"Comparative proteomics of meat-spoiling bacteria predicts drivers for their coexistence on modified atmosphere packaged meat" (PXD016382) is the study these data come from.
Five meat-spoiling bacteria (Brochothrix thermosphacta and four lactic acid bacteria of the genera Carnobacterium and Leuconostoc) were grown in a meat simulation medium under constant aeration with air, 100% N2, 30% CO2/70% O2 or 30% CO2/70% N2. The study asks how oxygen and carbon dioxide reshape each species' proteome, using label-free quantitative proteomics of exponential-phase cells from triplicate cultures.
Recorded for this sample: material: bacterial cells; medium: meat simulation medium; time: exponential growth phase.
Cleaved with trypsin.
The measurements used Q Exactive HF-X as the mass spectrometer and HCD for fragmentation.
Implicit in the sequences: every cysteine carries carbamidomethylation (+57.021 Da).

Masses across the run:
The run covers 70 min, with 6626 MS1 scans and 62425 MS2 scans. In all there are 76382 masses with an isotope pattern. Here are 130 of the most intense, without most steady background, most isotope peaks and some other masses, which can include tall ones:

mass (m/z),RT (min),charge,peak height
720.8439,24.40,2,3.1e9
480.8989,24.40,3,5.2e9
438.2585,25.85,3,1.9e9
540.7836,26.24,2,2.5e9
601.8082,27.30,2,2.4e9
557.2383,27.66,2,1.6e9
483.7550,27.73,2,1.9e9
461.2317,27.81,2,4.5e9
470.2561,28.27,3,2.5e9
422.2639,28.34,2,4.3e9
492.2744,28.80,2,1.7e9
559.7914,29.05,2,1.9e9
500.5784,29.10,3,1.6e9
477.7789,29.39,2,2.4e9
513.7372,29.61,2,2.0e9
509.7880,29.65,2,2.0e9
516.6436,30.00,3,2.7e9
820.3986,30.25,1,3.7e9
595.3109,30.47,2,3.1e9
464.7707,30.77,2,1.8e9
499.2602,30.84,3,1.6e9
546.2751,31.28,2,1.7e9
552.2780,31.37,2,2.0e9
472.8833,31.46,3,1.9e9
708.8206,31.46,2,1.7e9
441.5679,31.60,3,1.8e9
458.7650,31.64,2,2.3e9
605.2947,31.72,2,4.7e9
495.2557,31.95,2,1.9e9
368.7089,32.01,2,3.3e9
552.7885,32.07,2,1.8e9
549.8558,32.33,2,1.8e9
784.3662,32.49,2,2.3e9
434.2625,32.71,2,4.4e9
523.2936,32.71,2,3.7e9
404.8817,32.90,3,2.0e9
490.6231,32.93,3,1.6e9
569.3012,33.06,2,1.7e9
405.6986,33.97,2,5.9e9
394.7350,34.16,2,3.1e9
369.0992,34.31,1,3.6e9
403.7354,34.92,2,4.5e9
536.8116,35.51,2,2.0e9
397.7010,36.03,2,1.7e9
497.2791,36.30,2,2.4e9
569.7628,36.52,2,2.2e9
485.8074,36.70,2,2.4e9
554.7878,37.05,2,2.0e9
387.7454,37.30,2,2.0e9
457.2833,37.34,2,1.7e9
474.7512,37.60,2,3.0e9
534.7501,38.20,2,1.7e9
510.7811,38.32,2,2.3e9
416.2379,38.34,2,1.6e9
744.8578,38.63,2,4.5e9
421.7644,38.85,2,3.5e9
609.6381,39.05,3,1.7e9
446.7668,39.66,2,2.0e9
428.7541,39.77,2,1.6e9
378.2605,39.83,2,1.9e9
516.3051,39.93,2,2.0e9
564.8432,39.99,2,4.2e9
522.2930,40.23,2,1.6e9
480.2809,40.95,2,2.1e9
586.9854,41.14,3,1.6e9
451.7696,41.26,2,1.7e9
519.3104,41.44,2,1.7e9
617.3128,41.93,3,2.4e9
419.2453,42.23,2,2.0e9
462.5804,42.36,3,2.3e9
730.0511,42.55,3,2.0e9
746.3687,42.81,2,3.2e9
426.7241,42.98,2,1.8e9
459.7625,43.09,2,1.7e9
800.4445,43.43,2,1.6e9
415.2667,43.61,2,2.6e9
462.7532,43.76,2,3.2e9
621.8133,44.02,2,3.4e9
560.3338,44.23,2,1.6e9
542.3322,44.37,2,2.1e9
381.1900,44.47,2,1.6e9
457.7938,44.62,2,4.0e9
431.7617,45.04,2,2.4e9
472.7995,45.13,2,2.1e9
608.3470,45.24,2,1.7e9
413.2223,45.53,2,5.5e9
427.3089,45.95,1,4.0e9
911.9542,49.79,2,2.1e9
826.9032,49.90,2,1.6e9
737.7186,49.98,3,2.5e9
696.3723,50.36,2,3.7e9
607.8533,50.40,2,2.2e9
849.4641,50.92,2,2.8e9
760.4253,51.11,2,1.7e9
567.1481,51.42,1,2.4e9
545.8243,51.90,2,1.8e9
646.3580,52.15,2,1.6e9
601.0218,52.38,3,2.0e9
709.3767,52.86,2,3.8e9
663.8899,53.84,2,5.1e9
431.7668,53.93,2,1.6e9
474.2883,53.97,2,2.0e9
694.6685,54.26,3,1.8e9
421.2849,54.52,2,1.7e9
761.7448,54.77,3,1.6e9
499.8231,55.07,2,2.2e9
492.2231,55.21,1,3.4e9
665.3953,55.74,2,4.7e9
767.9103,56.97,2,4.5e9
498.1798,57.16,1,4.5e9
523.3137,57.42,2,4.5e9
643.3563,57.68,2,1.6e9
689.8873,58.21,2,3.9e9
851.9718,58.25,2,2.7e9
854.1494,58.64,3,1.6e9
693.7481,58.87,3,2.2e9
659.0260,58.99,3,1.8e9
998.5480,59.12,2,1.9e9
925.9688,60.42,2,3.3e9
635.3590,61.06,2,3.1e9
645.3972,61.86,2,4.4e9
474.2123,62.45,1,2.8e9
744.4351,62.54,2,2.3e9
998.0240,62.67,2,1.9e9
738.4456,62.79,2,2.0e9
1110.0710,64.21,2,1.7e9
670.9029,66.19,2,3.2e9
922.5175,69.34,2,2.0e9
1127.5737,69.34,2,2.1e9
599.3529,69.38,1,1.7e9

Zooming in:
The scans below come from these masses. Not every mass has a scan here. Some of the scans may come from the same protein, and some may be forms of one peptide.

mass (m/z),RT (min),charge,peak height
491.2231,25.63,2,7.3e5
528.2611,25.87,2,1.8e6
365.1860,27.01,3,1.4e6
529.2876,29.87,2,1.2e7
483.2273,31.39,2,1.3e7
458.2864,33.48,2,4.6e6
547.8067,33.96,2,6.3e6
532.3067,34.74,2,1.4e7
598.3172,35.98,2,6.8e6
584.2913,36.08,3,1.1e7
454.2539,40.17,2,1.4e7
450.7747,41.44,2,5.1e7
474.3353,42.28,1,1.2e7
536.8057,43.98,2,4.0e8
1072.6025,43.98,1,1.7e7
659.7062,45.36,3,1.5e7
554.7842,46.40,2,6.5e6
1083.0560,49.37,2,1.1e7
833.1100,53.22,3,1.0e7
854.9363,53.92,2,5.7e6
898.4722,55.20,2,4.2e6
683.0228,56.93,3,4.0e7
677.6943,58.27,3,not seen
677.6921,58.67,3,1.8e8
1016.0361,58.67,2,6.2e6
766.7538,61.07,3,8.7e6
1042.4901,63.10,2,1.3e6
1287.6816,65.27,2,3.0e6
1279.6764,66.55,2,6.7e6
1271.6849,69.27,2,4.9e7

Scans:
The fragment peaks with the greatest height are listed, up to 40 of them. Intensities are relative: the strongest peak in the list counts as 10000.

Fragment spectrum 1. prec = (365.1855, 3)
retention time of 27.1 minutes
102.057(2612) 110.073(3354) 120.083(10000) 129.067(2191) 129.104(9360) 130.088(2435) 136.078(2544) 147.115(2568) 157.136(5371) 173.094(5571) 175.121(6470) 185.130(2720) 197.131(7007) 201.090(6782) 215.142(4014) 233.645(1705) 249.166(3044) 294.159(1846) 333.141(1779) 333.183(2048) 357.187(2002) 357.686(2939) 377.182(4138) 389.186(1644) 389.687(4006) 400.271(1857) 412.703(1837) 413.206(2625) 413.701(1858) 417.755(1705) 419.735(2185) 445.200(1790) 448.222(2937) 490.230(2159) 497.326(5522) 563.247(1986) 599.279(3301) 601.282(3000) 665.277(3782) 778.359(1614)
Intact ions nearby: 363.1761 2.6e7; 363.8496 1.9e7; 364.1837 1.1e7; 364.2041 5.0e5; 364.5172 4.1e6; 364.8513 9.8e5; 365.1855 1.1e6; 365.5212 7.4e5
Identified fragments: 175.12 is y1, 377.18 is y3, 448.22 is y4, 563.25 is y5
Candidate sequences:
* KMGITDASDR 0.90

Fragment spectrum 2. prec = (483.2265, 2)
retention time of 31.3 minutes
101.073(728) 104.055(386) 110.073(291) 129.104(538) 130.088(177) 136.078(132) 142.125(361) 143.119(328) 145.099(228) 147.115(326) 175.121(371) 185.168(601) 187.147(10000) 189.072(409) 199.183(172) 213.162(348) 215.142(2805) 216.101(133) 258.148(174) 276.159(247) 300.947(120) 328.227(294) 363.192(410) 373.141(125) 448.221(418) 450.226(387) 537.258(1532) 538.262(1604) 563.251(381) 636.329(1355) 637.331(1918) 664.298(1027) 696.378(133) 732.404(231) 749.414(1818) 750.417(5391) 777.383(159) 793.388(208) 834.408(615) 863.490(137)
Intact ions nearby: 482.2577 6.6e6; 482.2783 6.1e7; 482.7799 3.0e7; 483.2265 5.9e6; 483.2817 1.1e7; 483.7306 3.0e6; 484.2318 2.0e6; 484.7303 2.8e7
Compared with scan 1, the neutral mass is about 128.10 Da lighter. The peaks in common include that scan's y1, y4 and y5.
Identified fragments: 104.06 is M immonium, 175.12 is y1, 189.07 is b2, 216.10 is y4-NH3++, 448.22 is y4, 563.25 is y5, 664.30 is y6, 777.38 is y7, 834.41 is y8
Candidate sequences:
* MGITDASDR 0.90

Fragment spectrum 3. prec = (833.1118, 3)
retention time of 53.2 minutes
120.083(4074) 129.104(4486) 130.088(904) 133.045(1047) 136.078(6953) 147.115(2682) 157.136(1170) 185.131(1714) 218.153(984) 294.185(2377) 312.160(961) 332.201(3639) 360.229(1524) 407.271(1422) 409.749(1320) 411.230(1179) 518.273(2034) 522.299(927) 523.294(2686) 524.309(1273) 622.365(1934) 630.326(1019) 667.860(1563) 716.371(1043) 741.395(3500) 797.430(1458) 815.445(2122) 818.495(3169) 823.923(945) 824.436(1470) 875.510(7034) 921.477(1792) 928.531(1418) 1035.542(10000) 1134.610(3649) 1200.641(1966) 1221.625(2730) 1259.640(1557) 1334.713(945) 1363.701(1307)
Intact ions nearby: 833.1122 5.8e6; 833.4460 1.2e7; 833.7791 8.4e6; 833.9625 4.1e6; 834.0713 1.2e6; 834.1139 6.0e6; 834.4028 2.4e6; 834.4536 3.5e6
Identified fragments: 120.08 is F immonium, 129.10 is y1-H2O, 130.09 is y1-NH3, 133.05 is C(cam) immonium, 136.08 is Y immonium, 147.12 is y1, 218.15 is y2, 312.16 is internal PDV, 360.23 is y4, 409.75 is y8++, 411.23 is internal PDVV, 518.27 is y10++, 523.29 is y5, 622.37 is y6, 716.37 is b6, 797.43 is b7-H2O, 815.45 is b7, 818.50 is y8, 875.51 is y9, 928.53 is b8, 1035.54 is y10, 1134.61 is y11, 1200.64 is b12, 1363.70 is b13
Candidate sequences:
* EFKPDVVIGTGGYVCGPVVYAAAK 0.99
Looks chimeric with: ALFLGDKGENVDLFK (2+), giving 185.13 is b2, 294.19 is y2, 332.20 is b3, 407.27 is y3, 522.30 is y4, 921.48 is y8, 1221.63 is y11, 1259.64 is b12, 1334.71 is y12

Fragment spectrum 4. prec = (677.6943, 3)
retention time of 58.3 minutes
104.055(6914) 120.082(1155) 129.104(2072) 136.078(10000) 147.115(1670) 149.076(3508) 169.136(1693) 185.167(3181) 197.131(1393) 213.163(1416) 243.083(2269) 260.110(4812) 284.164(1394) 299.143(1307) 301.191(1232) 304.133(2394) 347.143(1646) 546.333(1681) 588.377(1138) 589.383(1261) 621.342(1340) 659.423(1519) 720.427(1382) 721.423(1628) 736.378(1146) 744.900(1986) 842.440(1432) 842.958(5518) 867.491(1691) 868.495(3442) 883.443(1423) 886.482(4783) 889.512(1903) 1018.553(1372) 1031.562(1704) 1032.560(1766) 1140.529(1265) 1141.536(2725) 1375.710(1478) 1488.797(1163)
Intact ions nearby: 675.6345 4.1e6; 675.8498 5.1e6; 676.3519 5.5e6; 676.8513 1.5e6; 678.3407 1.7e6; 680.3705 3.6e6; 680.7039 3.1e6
Identified fragments: 104.06 is M immonium, 129.10 is y1-H2O, 147.12 is y1, 169.14 is internal PV-CO, 185.17 is internal VL-CO, 197.13 is internal PV, 213.16 is internal VL, 243.08 is b2-NH3, 260.11 is b2, 284.16 is internal SPV, 347.14 is b3, 546.33 is y5, 659.42 is y6, 744.90 is y13++, 842.96 is y15++, 886.48 is y16++, 889.51 is y8, 1018.55 is y9, 1375.71 is y12, 1488.80 is y13
Candidate sequences:
* MQSPVLDELETEIGDKVK 0.90

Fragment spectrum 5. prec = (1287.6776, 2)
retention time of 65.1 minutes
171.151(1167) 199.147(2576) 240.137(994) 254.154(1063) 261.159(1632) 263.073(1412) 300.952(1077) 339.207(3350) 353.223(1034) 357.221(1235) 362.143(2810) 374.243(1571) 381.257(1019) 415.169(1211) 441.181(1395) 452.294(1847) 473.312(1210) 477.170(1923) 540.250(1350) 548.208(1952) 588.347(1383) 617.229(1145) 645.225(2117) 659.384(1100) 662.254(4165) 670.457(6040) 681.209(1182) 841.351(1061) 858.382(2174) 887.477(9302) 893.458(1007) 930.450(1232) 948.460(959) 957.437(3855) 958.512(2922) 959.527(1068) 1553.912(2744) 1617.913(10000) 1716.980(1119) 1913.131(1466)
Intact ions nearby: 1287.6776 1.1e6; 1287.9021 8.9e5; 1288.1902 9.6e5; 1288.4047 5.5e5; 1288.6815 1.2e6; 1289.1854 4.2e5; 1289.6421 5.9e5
Identified fragments: 171.15 is internal VV-CO, 199.15 is internal VV, 263.07 is b2, 362.14 is b3, 477.17 is b4, 548.21 is b5, 645.23 is b6-NH3, 659.38 is y12-NH3++, 662.25 is b6, 670.46 is y6, 841.35 is b8-NH3, 858.38 is b8, 957.44 is b9, 1553.91 is y15-CH4SO, 1617.91 is y15, 1716.98 is y16
Candidate sequences:
* M[Oxidation]DVDANPVVPADFGIM[Oxidation]SIPTLLVK 0.90

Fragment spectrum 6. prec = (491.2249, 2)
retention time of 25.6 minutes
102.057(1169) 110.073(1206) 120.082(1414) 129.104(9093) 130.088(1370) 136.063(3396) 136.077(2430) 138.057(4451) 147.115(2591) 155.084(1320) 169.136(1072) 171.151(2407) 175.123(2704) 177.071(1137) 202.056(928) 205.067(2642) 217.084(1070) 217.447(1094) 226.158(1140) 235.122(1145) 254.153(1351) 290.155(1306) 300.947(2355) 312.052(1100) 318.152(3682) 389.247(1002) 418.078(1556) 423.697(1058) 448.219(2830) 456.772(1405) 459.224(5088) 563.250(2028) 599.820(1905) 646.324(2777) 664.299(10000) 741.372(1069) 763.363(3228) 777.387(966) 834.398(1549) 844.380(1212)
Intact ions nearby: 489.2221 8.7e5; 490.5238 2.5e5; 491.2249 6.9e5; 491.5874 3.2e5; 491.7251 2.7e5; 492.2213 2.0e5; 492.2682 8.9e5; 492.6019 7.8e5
Against scan 2, this peptide measures about 16.00 Da heavier. Shared peaks include scan 2's y1, y4, y5, y6, y7 and y8. Moved by the same mass: that scan's b2 to 205.07.
Identified fragments: 175.12 is y1, 177.07 is a2, 205.07 is b2, 254.15 is b3-CH4SO, 290.16 is a3, 318.15 is b3, 448.22 is y4, 459.22 is precursor-CH4SO++, 563.25 is y5, 664.30 is y6, 777.39 is y7, 834.40 is y8
Candidate sequences:
* M[Oxidation]GITDASDR 0.99

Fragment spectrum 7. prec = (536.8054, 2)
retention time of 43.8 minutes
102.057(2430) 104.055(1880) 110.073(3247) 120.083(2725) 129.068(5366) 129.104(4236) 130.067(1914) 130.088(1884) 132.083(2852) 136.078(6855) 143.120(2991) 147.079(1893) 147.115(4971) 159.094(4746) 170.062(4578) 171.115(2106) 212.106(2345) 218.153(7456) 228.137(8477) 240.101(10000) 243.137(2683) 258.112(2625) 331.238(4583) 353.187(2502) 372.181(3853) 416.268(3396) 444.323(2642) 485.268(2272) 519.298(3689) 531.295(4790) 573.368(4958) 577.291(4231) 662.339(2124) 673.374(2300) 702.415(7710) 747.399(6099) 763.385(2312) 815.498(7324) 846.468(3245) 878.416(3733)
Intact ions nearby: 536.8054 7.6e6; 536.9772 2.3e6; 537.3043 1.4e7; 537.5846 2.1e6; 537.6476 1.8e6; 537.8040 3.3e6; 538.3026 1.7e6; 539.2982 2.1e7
Identified fragments: 102.06 is a1, 129.10 is y1-H2O, 130.09 is y1-NH3, 147.12 is y1, 218.15 is y2, 240.10 is b2-H2O, 258.11 is b2, 331.24 is y3, 353.19 is b3-H2O, 372.18 is internal LEE, 444.32 is y4, 485.27 is internal LEEI, 573.37 is y5, 702.42 is y6, 815.50 is y7
Candidate sequences:
* EQLEEIIAK 0.99

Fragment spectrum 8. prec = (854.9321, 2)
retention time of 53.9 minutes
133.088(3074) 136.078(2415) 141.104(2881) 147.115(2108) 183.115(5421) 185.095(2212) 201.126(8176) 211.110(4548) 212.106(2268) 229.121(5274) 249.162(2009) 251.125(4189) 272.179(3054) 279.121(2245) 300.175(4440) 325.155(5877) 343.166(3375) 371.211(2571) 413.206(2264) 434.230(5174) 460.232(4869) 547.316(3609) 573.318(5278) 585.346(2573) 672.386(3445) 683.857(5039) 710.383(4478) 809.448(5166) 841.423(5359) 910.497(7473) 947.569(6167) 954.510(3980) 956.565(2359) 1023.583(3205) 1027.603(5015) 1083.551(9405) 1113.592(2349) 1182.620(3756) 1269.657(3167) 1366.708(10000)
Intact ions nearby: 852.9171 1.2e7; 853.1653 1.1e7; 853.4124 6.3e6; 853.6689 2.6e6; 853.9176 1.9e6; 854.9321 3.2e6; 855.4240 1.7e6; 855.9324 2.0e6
Identified fragments: 136.08 is Y immonium, 147.12 is y1, 185.10 is internal PS, 201.13 is a2, 211.11 is b2-H2O, 212.11 is internal NP, 229.12 is b2, 325.16 is b3-H2O, 343.17 is b3, 413.21 is internal PSVE, 434.23 is y4, 547.32 is y5, 683.86 is y12++, 710.38 is y6, 841.42 is y7, 954.51 is y8, 1083.55 is y9, 1182.62 is y10, 1269.66 is y11, 1366.71 is y12
Candidate sequences:
* EVNPSVEIMYIGTEK 0.90
Looks chimeric with: MFEDYLTHVIGNNR (2+), giving 279.12 is b2, 460.23 is y4, 573.32 is y5, 672.39 is y6, 809.45 is y7, 910.50 is y8, 1023.58 is y9

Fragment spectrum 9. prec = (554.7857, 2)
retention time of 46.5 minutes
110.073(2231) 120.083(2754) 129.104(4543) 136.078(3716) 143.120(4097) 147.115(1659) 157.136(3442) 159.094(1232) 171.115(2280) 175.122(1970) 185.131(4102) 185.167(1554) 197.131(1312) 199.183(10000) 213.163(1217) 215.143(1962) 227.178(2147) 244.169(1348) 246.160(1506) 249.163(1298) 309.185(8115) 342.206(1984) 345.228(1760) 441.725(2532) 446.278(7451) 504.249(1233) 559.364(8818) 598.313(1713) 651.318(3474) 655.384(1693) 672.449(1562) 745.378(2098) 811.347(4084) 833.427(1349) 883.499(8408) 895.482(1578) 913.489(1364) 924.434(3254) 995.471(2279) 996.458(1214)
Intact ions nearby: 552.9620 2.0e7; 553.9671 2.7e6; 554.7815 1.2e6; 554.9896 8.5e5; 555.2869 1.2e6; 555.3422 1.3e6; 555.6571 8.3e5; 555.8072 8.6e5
Identified fragments: 120.08 is F immonium, 157.14 is a2, 175.12 is y1, 185.13 is b2, 246.16 is y2, 504.25 is y4, 651.32 is y5, 811.35 is y6, 924.43 is y7, 995.47 is y8
Candidate sequences:
* IALCFEEAR 0.70
* IAICFEEAR 0.30

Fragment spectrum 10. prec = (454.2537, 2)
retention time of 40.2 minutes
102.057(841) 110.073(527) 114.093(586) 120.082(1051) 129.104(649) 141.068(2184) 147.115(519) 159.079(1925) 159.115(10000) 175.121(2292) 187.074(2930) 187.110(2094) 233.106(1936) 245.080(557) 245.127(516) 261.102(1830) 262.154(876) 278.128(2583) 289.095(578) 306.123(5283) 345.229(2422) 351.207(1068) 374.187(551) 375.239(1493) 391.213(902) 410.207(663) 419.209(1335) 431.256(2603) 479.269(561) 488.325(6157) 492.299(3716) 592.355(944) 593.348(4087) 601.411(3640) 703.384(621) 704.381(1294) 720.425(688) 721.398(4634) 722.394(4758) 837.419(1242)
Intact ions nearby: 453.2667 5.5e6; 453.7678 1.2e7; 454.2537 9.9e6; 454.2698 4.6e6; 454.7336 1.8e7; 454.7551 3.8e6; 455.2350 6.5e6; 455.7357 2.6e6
Identified fragments: 102.06 is E immonium, 120.08 is F immonium, 129.10 is y1-H2O, 147.12 is y1, 159.12 is a2, 187.11 is b2, 351.21 is y3, 479.27 is y4, 592.36 is y5, 703.38 is y6-H2O, 721.40 is y6
Candidate sequences:
* SVEIQGFK 0.99
Looks chimeric with: ADETFGLR (2+), giving 175.12 is y1, 187.07 is b2, 345.23 is y3, 492.30 is y4, 593.35 is y5, 722.39 is y6, 837.42 is y7

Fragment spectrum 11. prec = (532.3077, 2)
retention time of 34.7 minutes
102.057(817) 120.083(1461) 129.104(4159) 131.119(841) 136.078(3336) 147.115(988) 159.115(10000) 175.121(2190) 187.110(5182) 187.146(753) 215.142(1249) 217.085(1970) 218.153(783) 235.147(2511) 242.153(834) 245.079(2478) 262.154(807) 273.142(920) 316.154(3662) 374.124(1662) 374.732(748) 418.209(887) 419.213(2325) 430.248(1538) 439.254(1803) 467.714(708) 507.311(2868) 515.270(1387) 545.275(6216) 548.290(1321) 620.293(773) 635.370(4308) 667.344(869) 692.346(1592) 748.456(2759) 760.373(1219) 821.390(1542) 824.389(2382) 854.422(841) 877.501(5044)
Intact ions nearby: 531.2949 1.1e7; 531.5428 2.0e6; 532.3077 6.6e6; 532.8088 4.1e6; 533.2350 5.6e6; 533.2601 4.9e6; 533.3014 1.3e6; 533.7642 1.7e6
Compared with scan 10, this peptide measures about 156.11 Da heavier. Shared peaks include scan 10's b2. Moved by the same mass: scan 10's y3 to 507.31 (y4 here), y4 to 635.37 (y5 here), y5 to 748.46 (y6 here), y6 to 877.50 (y7 here).
Identified fragments: 102.06 is E immonium, 120.08 is F immonium, 159.12 is a2, 175.12 is y1, 187.11 is b2, 242.15 is internal IQ, 316.15 is b3, 374.73 is y6++, 430.25 is y7-H2O++, 439.25 is y7++, 507.31 is y4, 635.37 is y5, 748.46 is y6, 877.50 is y7
Candidate sequences:
* SVEIQGFKR 0.99

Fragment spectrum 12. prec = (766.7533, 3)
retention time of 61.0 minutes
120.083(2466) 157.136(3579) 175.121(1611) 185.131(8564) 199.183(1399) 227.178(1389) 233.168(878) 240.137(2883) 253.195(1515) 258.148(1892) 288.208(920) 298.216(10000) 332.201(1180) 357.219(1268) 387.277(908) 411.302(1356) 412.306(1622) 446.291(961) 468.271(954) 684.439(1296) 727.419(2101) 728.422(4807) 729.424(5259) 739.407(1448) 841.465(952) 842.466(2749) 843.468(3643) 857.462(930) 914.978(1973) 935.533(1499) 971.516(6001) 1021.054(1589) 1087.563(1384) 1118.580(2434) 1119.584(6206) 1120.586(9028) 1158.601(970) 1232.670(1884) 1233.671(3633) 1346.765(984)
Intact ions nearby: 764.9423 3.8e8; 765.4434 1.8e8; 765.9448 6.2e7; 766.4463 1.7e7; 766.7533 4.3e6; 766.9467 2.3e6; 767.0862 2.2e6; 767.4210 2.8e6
Identified fragments: 120.08 is F immonium, 240.14 is b3-H2O, 258.15 is b3, 357.22 is b4, 468.27 is y9++, 739.41 is y7, 857.46 is y15++, 914.98 is y16++, 935.53 is y9, 971.52 is y17++, 1021.05 is y18++
Candidate sequences:
* GSIVLDVNRFDFPVSGLTSFK 0.90

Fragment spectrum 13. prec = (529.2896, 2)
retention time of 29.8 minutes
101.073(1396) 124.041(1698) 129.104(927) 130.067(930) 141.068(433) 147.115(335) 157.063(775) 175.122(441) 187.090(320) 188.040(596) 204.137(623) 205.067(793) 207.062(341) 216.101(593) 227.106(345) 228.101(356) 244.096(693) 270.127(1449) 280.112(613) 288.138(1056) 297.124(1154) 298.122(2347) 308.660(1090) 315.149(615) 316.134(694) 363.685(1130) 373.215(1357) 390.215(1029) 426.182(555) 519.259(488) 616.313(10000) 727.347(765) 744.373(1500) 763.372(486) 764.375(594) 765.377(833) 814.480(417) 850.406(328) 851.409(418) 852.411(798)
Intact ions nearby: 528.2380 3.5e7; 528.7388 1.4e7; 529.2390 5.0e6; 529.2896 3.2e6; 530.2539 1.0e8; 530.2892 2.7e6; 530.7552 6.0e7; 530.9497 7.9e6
Identified fragments: 147.12 is y1, 216.10 is a2, 244.10 is b2, 373.22 is y3, 765.38 is b7-NH3, 814.48 is y7
Candidate sequences:
* NEVQTIPEK 0.90

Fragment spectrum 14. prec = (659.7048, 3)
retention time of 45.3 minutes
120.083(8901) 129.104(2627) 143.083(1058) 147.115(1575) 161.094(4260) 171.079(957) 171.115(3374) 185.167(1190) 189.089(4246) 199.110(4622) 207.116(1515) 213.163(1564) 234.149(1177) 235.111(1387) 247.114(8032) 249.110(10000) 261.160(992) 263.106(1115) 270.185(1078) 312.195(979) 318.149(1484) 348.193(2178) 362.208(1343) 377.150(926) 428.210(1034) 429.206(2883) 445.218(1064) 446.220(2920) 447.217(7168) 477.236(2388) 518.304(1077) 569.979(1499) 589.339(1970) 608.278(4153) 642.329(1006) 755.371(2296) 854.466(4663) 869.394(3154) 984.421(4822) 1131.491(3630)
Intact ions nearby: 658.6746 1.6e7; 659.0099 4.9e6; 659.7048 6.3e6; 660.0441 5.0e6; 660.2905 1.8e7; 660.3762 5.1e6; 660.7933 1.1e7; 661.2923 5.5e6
Identified fragments: 129.10 is y1-H2O, 147.12 is y1, 171.12 is b2, 261.16 is y2, 270.19 is b3, 362.21 is y3, 518.30 is y5, 569.98 is y16+++, 589.34 is y6, 642.33 is y12++, 854.47 is y16++
Candidate sequences:
* LGVPTIIHEQNSVAGVTNK 0.90

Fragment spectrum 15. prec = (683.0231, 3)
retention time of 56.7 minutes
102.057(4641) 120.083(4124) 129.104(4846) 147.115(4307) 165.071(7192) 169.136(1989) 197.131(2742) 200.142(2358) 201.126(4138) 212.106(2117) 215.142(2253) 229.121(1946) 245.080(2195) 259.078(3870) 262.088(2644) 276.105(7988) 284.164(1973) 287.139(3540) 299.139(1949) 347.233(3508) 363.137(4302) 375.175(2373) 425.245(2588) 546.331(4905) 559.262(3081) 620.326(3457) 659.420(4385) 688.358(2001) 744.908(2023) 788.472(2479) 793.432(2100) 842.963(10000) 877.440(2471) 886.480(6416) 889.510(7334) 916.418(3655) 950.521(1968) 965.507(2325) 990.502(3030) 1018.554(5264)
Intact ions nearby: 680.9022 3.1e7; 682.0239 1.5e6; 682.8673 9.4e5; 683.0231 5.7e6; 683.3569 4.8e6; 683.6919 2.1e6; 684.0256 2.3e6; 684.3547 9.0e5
Compared with scan 4, this peptide measures about 15.99 Da heavier. The peaks in common include scan 4's y1, y5, y6, y8, y9, y13++, y15++ and y16++. Moved by the same mass: that scan's b3 to 363.14.
Identified fragments: 102.06 is E immonium, 129.10 is y1-H2O, 147.12 is y1, 169.14 is internal PV-CO, 197.13 is internal PV, 201.13 is internal LD-CO, 212.11 is b2-CH4SO, 229.12 is internal LD, 245.08 is internal DE, 259.08 is b2-NH3, 276.11 is b2, 284.16 is internal SPV, 299.14 is b3-CH4SO, 363.14 is b3, 425.25 is internal PVLD, 546.33 is y5, 559.26 is b5, 659.42 is y6, 688.36 is y12++, 744.91 is y13++, 842.96 is y15++, 886.48 is y16++, 889.51 is y8, 916.42 is b8, 965.51 is b9-CH4SO, 1018.55 is y9
Candidate sequences:
* M[Oxidation]QSPVLDELETEIGDKVK 0.99

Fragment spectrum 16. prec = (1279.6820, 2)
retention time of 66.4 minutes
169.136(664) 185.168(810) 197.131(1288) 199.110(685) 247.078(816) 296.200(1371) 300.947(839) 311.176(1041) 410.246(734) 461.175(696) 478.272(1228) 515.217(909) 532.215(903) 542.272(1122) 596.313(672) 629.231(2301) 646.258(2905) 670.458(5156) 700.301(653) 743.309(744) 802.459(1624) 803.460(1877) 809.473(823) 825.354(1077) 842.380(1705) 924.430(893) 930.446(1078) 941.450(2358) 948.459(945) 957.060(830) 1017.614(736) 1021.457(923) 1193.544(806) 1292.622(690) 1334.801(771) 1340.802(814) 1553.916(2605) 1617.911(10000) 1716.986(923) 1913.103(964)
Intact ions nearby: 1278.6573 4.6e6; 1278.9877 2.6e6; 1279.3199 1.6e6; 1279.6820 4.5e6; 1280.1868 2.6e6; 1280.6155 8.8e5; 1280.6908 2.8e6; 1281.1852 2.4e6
Relative to scan 5, the neutral mass is about 15.99 Da lighter. Recurring here: that scan's y6, y15 and y16. Shifted by that mass: that scan's b2 to 247.08, b4 to 461.18, b5 to 532.22, b6 to 646.26, b8 to 842.38.
Identified fragments: 169.14 is internal PV-CO, 197.13 is internal PV, 199.11 is internal PT, 247.08 is b2, 296.20 is internal PVV, 311.18 is internal NPV, 410.25 is internal NPVV, 461.18 is b4, 532.22 is b5, 629.23 is b6-NH3, 646.26 is b6, 670.46 is y6, 743.31 is b7, 825.35 is b8-NH3, 842.38 is b8, 924.43 is b9-NH3, 941.45 is b9, 957.06 is y18++, 1017.61 is y9, 1334.80 is y12, 1553.92 is y15-CH4SO, 1617.91 is y15, 1716.99 is y16, 1913.10 is y18
Candidate sequences:
* MDVDANPVVPADFGIM[Oxidation]SIPTLLVK 0.90

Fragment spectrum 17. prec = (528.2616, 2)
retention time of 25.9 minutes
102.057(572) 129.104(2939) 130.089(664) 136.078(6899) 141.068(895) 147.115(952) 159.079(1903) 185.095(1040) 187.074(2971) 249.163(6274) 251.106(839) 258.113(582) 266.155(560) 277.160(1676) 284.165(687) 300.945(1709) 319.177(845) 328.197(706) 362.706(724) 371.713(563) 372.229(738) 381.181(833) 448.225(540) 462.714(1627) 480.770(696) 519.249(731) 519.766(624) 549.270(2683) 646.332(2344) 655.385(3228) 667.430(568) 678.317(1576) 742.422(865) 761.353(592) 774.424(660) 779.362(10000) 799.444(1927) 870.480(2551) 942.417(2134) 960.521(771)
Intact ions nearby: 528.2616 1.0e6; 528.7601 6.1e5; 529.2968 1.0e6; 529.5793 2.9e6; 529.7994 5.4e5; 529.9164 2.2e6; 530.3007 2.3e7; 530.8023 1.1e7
Identified fragments: 102.06 is E immonium, 136.08 is Y immonium, 249.16 is a2, 277.16 is b2, 319.18 is y3, 381.18 is y7-H2O++, 448.23 is y4, 462.71 is y8-H2O++, 519.25 is precursor-H2O++, 549.27 is y5, 678.32 is y6, 761.35 is y7-H2O, 779.36 is y7, 942.42 is y8
Candidate sequences:
* IYTETESGR 0.99

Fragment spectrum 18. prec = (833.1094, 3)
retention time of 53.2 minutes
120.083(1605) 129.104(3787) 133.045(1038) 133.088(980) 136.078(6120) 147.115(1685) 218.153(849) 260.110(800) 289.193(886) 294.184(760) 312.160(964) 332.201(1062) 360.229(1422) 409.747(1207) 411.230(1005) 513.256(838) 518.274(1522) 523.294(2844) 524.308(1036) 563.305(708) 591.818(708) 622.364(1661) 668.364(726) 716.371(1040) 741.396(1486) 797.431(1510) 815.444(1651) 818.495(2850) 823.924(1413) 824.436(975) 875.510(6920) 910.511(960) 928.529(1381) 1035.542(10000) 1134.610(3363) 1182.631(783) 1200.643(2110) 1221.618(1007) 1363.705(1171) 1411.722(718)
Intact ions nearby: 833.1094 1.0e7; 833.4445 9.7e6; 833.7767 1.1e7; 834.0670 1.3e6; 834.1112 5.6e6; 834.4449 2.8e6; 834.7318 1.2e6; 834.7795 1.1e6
The same precursor as scan 3 and at about the same time. The peaks in common include that scan's y5, y6, y8, y8++, y9, y10, y10++ and y11.
Identified fragments: 120.08 is F immonium, 129.10 is y1-H2O, 133.05 is C(cam) immonium, 136.08 is Y immonium, 147.12 is y1, 218.15 is y2, 260.11 is internal VC, 289.19 is y3, 312.16 is internal PDV, 360.23 is y4, 409.75 is y8++, 411.23 is internal PDVV, 518.27 is y10++, 523.29 is y5, 563.31 is b11-H2O++, 591.82 is b12-H2O++, 622.36 is y6, 716.37 is b6, 797.43 is b7-H2O, 815.44 is b7, 818.50 is y8, 875.51 is y9, 910.51 is b8-H2O, 928.53 is b8, 1035.54 is y10, 1134.61 is y11, 1182.63 is b12-H2O, 1200.64 is b12, 1363.71 is b13, 1411.72 is y14
Candidate sequences:
* EFKPDVVIGTGGYVCGPVVYAAAK 0.99

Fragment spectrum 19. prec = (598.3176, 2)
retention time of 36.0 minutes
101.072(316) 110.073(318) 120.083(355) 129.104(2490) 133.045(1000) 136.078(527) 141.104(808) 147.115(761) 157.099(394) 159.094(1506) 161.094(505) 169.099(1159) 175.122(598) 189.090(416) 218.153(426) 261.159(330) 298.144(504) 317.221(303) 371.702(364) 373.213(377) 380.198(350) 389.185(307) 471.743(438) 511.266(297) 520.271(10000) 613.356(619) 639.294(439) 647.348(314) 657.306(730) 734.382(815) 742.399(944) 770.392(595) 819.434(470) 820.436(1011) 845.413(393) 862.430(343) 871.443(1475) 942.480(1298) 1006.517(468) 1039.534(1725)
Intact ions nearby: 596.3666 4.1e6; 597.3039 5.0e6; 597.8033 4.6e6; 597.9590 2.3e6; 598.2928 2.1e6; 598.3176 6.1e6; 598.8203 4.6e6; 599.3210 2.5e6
Identified fragments: 120.08 is F immonium, 129.10 is a2, 136.08 is Y immonium, 141.10 is internal PA-CO, 157.10 is b2, 169.10 is internal PA, 175.12 is y1, 298.14 is internal PAE, 371.70 is y5++, 471.74 is y7++, 511.27 is y8-H2O++, 520.27 is y8++, 613.36 is y4, 742.40 is y5, 871.44 is y6, 942.48 is y7, 1039.53 is y8
Candidate sequences:
* GVPAEEFYKR 0.99
Looks chimeric with: ELHYNLCQSNSEVAK (3+), giving 147.12 is y1, 218.15 is y2, 317.22 is y3, 380.20 is b3, 647.35 is y6, 657.31 is b5, 734.38 is y7, 770.39 is b6

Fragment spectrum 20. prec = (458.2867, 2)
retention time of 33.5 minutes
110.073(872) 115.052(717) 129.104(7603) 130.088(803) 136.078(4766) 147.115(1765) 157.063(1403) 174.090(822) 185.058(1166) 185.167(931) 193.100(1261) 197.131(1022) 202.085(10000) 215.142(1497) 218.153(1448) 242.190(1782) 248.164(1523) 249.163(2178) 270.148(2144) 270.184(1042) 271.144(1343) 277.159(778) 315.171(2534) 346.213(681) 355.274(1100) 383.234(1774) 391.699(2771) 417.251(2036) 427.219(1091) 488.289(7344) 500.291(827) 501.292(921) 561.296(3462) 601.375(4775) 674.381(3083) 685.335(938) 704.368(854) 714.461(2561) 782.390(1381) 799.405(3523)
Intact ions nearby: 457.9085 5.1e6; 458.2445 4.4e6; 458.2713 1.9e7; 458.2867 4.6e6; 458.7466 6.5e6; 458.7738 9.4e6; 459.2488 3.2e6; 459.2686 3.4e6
Identified fragments: 129.10 is y1-H2O, 130.09 is y1-NH3, 147.12 is y1, 218.15 is b4-NH3++, 242.19 is b2, 248.16 is y2, 355.27 is b3, 561.30 is y5, 674.38 is y6
Candidate sequences:
* LKLPTDTK 0.70
* none of these 0.30

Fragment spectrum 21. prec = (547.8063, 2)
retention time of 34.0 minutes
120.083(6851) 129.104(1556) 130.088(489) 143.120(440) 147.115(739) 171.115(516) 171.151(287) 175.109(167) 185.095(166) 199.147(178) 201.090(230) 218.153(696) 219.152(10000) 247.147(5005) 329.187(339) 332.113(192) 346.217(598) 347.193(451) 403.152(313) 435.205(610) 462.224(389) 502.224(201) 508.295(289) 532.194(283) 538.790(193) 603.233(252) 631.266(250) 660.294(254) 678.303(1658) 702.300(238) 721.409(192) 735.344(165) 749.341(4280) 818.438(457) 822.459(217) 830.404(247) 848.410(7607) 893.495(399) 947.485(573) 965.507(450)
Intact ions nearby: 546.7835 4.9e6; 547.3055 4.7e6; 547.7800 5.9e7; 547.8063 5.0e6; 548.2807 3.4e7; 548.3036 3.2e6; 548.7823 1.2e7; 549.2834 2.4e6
Identified fragments: 120.08 is F immonium, 129.10 is y1-H2O, 130.09 is y1-NH3, 147.12 is y1, 538.79 is precursor-NH3++, 735.34 is b6, 818.44 is y7, 830.40 is b7-H2O, 848.41 is b7, 947.49 is b8, 965.51 is y8
Candidate sequences:
* KFTENDLVK at M+1 0.98

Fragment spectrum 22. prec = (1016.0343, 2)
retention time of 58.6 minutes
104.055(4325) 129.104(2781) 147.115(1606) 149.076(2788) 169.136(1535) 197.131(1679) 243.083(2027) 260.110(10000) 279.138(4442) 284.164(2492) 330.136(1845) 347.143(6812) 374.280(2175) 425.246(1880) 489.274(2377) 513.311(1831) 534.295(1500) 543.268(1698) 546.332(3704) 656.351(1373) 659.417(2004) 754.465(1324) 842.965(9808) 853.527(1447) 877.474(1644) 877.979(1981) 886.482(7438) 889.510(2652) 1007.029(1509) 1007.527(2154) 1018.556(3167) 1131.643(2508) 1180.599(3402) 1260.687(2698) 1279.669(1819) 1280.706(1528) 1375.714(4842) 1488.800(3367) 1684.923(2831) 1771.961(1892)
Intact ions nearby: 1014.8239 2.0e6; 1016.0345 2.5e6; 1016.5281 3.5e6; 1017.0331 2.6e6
The same neutral mass as scan 4, in a different charge state and at about the same time. Shared peaks include that scan's y5, y6, y8, y9, y12, y13, y15++ and y16++.
Identified fragments: 104.06 is M immonium, 129.10 is y1-H2O, 147.12 is y1, 169.14 is internal PV-CO, 197.13 is internal PV, 243.08 is b2-NH3, 260.11 is b2, 284.16 is internal SPV, 347.14 is b3, 374.28 is y3, 425.25 is internal PVLD, 543.27 is b5, 546.33 is y5, 656.35 is b6, 659.42 is y6, 842.97 is y15++, 877.47 is y16-H2O++, 877.98 is y16-H2O++ isotope, 886.48 is y16++, 889.51 is y8, 1007.03 is precursor-H2O++, 1007.53 is precursor-NH3++, 1018.56 is y9, 1131.64 is y10, 1260.69 is y11, 1375.71 is y12, 1488.80 is y13, 1684.92 is y15, 1771.96 is y16
Candidate sequences:
* MQSPVLDELETEIGDKVK 0.99

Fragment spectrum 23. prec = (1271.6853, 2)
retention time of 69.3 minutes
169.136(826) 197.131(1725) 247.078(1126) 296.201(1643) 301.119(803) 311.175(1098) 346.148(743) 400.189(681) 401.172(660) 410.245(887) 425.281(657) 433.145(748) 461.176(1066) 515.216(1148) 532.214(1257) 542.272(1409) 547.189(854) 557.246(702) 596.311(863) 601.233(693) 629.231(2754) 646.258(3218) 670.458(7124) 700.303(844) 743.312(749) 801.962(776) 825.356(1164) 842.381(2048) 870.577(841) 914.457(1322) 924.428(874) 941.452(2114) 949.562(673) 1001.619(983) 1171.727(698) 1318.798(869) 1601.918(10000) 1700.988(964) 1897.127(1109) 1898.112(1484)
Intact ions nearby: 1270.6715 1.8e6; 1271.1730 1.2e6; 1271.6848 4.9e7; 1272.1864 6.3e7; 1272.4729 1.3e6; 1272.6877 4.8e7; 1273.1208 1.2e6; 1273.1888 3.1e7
Relative to scan 16, this peptide measures about 15.99 Da lighter. Recurring here: that scan's b2, b4, b5, b6, b7, b8, b9 and y6. Shifted by that mass: that scan's y9 to 1001.62, y12 to 1318.80, y15 to 1601.92, y16 to 1700.99.
Identified fragments: 169.14 is internal PV-CO, 197.13 is internal PV, 247.08 is b2, 296.20 is internal PVV, 301.12 is internal DAN, 311.18 is internal NPV, 346.15 is b3, 400.19 is internal VDAN, 401.17 is internal DVDA, 410.25 is internal NPVV, 425.28 is internal IPTL, 461.18 is b4, 532.21 is b5, 629.23 is b6-NH3, 646.26 is b6, 670.46 is y6, 743.31 is b7, 825.36 is b8-NH3, 842.38 is b8, 870.58 is y8, 924.43 is b9-NH3, 941.45 is b9, 1001.62 is y9, 1171.73 is y11, 1318.80 is y12, 1601.92 is y15, 1700.99 is y16
Candidate sequences:
* MDVDANPVVPADFGIMSIPTLLVK 0.99

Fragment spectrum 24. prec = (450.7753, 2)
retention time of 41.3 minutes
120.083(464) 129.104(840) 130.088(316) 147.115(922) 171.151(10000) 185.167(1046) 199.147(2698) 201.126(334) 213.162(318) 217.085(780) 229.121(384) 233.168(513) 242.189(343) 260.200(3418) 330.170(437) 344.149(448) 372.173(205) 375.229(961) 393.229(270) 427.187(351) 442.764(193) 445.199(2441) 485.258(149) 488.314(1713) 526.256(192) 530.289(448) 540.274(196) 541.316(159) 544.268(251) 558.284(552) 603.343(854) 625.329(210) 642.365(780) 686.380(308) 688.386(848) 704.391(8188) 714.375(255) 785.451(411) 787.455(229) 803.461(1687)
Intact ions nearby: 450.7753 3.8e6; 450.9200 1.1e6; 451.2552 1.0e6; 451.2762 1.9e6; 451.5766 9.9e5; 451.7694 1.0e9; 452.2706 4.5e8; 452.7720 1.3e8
Identified fragments: -
Candidate sequences: unassigned

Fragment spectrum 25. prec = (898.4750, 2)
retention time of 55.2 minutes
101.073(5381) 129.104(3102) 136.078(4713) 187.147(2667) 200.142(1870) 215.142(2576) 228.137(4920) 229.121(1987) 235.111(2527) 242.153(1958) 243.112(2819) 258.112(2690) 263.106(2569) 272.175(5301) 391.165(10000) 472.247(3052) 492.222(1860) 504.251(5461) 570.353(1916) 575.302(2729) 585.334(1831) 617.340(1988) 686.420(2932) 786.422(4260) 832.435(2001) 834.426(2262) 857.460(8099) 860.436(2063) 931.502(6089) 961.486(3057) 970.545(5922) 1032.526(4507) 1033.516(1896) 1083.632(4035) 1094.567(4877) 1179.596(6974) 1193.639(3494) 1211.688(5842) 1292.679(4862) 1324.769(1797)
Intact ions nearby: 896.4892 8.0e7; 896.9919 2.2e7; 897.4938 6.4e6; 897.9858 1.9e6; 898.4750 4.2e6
Identified fragments: 101.07 is Q immonium, 129.10 is y1-H2O, 136.08 is Y immonium, 235.11 is a2, 263.11 is b2, 391.17 is b3, 504.25 is b4, 575.30 is y4, 617.34 is b5, 832.44 is y14-NH3++, 860.44 is y7, 961.49 is y8, 1032.53 is y9, 1179.60 is y10, 1292.68 is y11
Candidate sequences:
* DFQILFATGEVHYQK 0.90
Looks chimeric with: TLEQIQLIASEGQIPR (2+), giving 215.14 is b2, 272.18 is y2, 472.25 is b4, 585.33 is b5, 786.42 is y7, 857.46 is y8, 970.55 is y9, 1083.63 is y10, 1211.69 is y11, 1324.77 is y12

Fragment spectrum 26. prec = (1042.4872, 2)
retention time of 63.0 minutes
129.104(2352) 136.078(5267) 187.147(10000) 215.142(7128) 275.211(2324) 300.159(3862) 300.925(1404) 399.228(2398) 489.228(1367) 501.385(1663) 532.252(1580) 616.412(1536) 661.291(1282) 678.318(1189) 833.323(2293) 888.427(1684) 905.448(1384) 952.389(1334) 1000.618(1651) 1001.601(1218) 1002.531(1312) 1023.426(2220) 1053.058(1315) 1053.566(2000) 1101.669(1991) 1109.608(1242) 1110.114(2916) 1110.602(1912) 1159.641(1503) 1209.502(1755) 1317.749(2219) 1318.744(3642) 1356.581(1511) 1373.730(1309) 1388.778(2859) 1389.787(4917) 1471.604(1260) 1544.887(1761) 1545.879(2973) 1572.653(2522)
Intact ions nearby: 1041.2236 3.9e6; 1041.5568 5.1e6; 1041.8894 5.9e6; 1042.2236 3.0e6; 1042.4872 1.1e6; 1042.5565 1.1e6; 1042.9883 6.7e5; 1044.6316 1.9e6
Identified fragments: 300.16 is b3, 399.23 is b4, 489.23 is y4, 952.39 is y7, 1023.43 is y8, 1209.50 is y9, 1356.58 is y10, 1471.60 is y11, 1572.65 is y12
Candidate sequences:
* EGLVITDFWATW[Oxidation]CGPCR 0.75
* none of these 0.25

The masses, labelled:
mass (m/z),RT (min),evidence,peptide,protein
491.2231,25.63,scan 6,M[Oxidation]GITDASDR,murG
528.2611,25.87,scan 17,IYTETESGR,Recombinase family protein (A0AAW9JVJ0)
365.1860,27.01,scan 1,KMGITDASDR,murG
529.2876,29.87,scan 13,NEVQTIPEK,treR
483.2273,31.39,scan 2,MGITDASDR,murG
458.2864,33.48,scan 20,LKLPTDTK (uncertain),"treR, if the peptide is right"
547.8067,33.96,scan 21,KFTENDLVK at M+1,GNAT family N-acetyltransferase (A0AAW9JR99)
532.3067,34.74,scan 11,SVEIQGFKR,murG
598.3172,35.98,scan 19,GVPAEEFYKR,GNAT family N-acetyltransferase (A0AAW9JR99)
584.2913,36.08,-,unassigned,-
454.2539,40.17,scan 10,SVEIQGFK,murG
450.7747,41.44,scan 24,unassigned,-
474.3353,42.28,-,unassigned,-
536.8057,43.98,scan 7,EQLEEIIAK,trxA
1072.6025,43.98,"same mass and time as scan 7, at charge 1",EQLEEIIAK,trxA
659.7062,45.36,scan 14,LGVPTIIHEQNSVAGVTNK,murG
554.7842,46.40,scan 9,IALCFEEAR (I or L uncertain),murG
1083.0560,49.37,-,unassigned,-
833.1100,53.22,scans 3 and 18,EFKPDVVIGTGGYVCGPVVYAAAK,murG
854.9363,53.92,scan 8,EVNPSVEIMYIGTEK,murG
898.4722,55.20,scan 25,DFQILFATGEVHYQK,murG
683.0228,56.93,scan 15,M[Oxidation]QSPVLDELETEIGDKVK,trxA
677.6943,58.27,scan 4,MQSPVLDELETEIGDKVK,trxA
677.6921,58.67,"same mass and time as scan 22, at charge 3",MQSPVLDELETEIGDKVK,trxA
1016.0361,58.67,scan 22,MQSPVLDELETEIGDKVK,trxA
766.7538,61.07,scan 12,GSIVLDVNRFDFPVSGLTSFK,treR
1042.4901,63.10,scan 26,EGLVITDFWATW[Oxidation]CGPCR (uncertain),"trxA, if the peptide is right"
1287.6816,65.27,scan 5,M[Oxidation]DVDANPVVPADFGIM[Oxidation]SIPTLLVK,trxA
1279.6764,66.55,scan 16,MDVDANPVVPADFGIM[Oxidation]SIPTLLVK,trxA
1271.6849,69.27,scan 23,MDVDANPVVPADFGIMSIPTLLVK,trxA

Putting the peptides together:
- Scans 1, 2, 3, 6, 8, 9, 10, 11, 14, 18 and 25: 9 peptides of UDP-N-acetylglucosamine--N-acetylmuramyl-(pentapeptide) pyrophosphoryl-undecaprenol N-acetylglucosamine transferase (murG, A0AAW9K8L1). These scans cover residues 26-40, 56-64, 90-132, 141-149, 218-232 and 347-356 of its 365 residues.
- Scans 4, 5, 7, 15, 16, 22 and 23: 3 peptides of Thioredoxin (trxA, A0AAW9K564). These scans cover residues 33-50, 54-77 and 93-101 of its 103 residues. Scan 26 may belong here too.
- Scans 12 and 13: 2 peptides of Trehalose operon repressor (treR, A0AAW9JT22). These scans cover residues 63-83 and 100-108 of its 238 residues. Scan 20 may belong here too.
- Scans 19 and 21: 2 peptides of GNAT family N-acetyltransferase (RAK27_00245, A0AAW9JR99). These scans cover residues 5-13 and 120-129 of its 145 residues.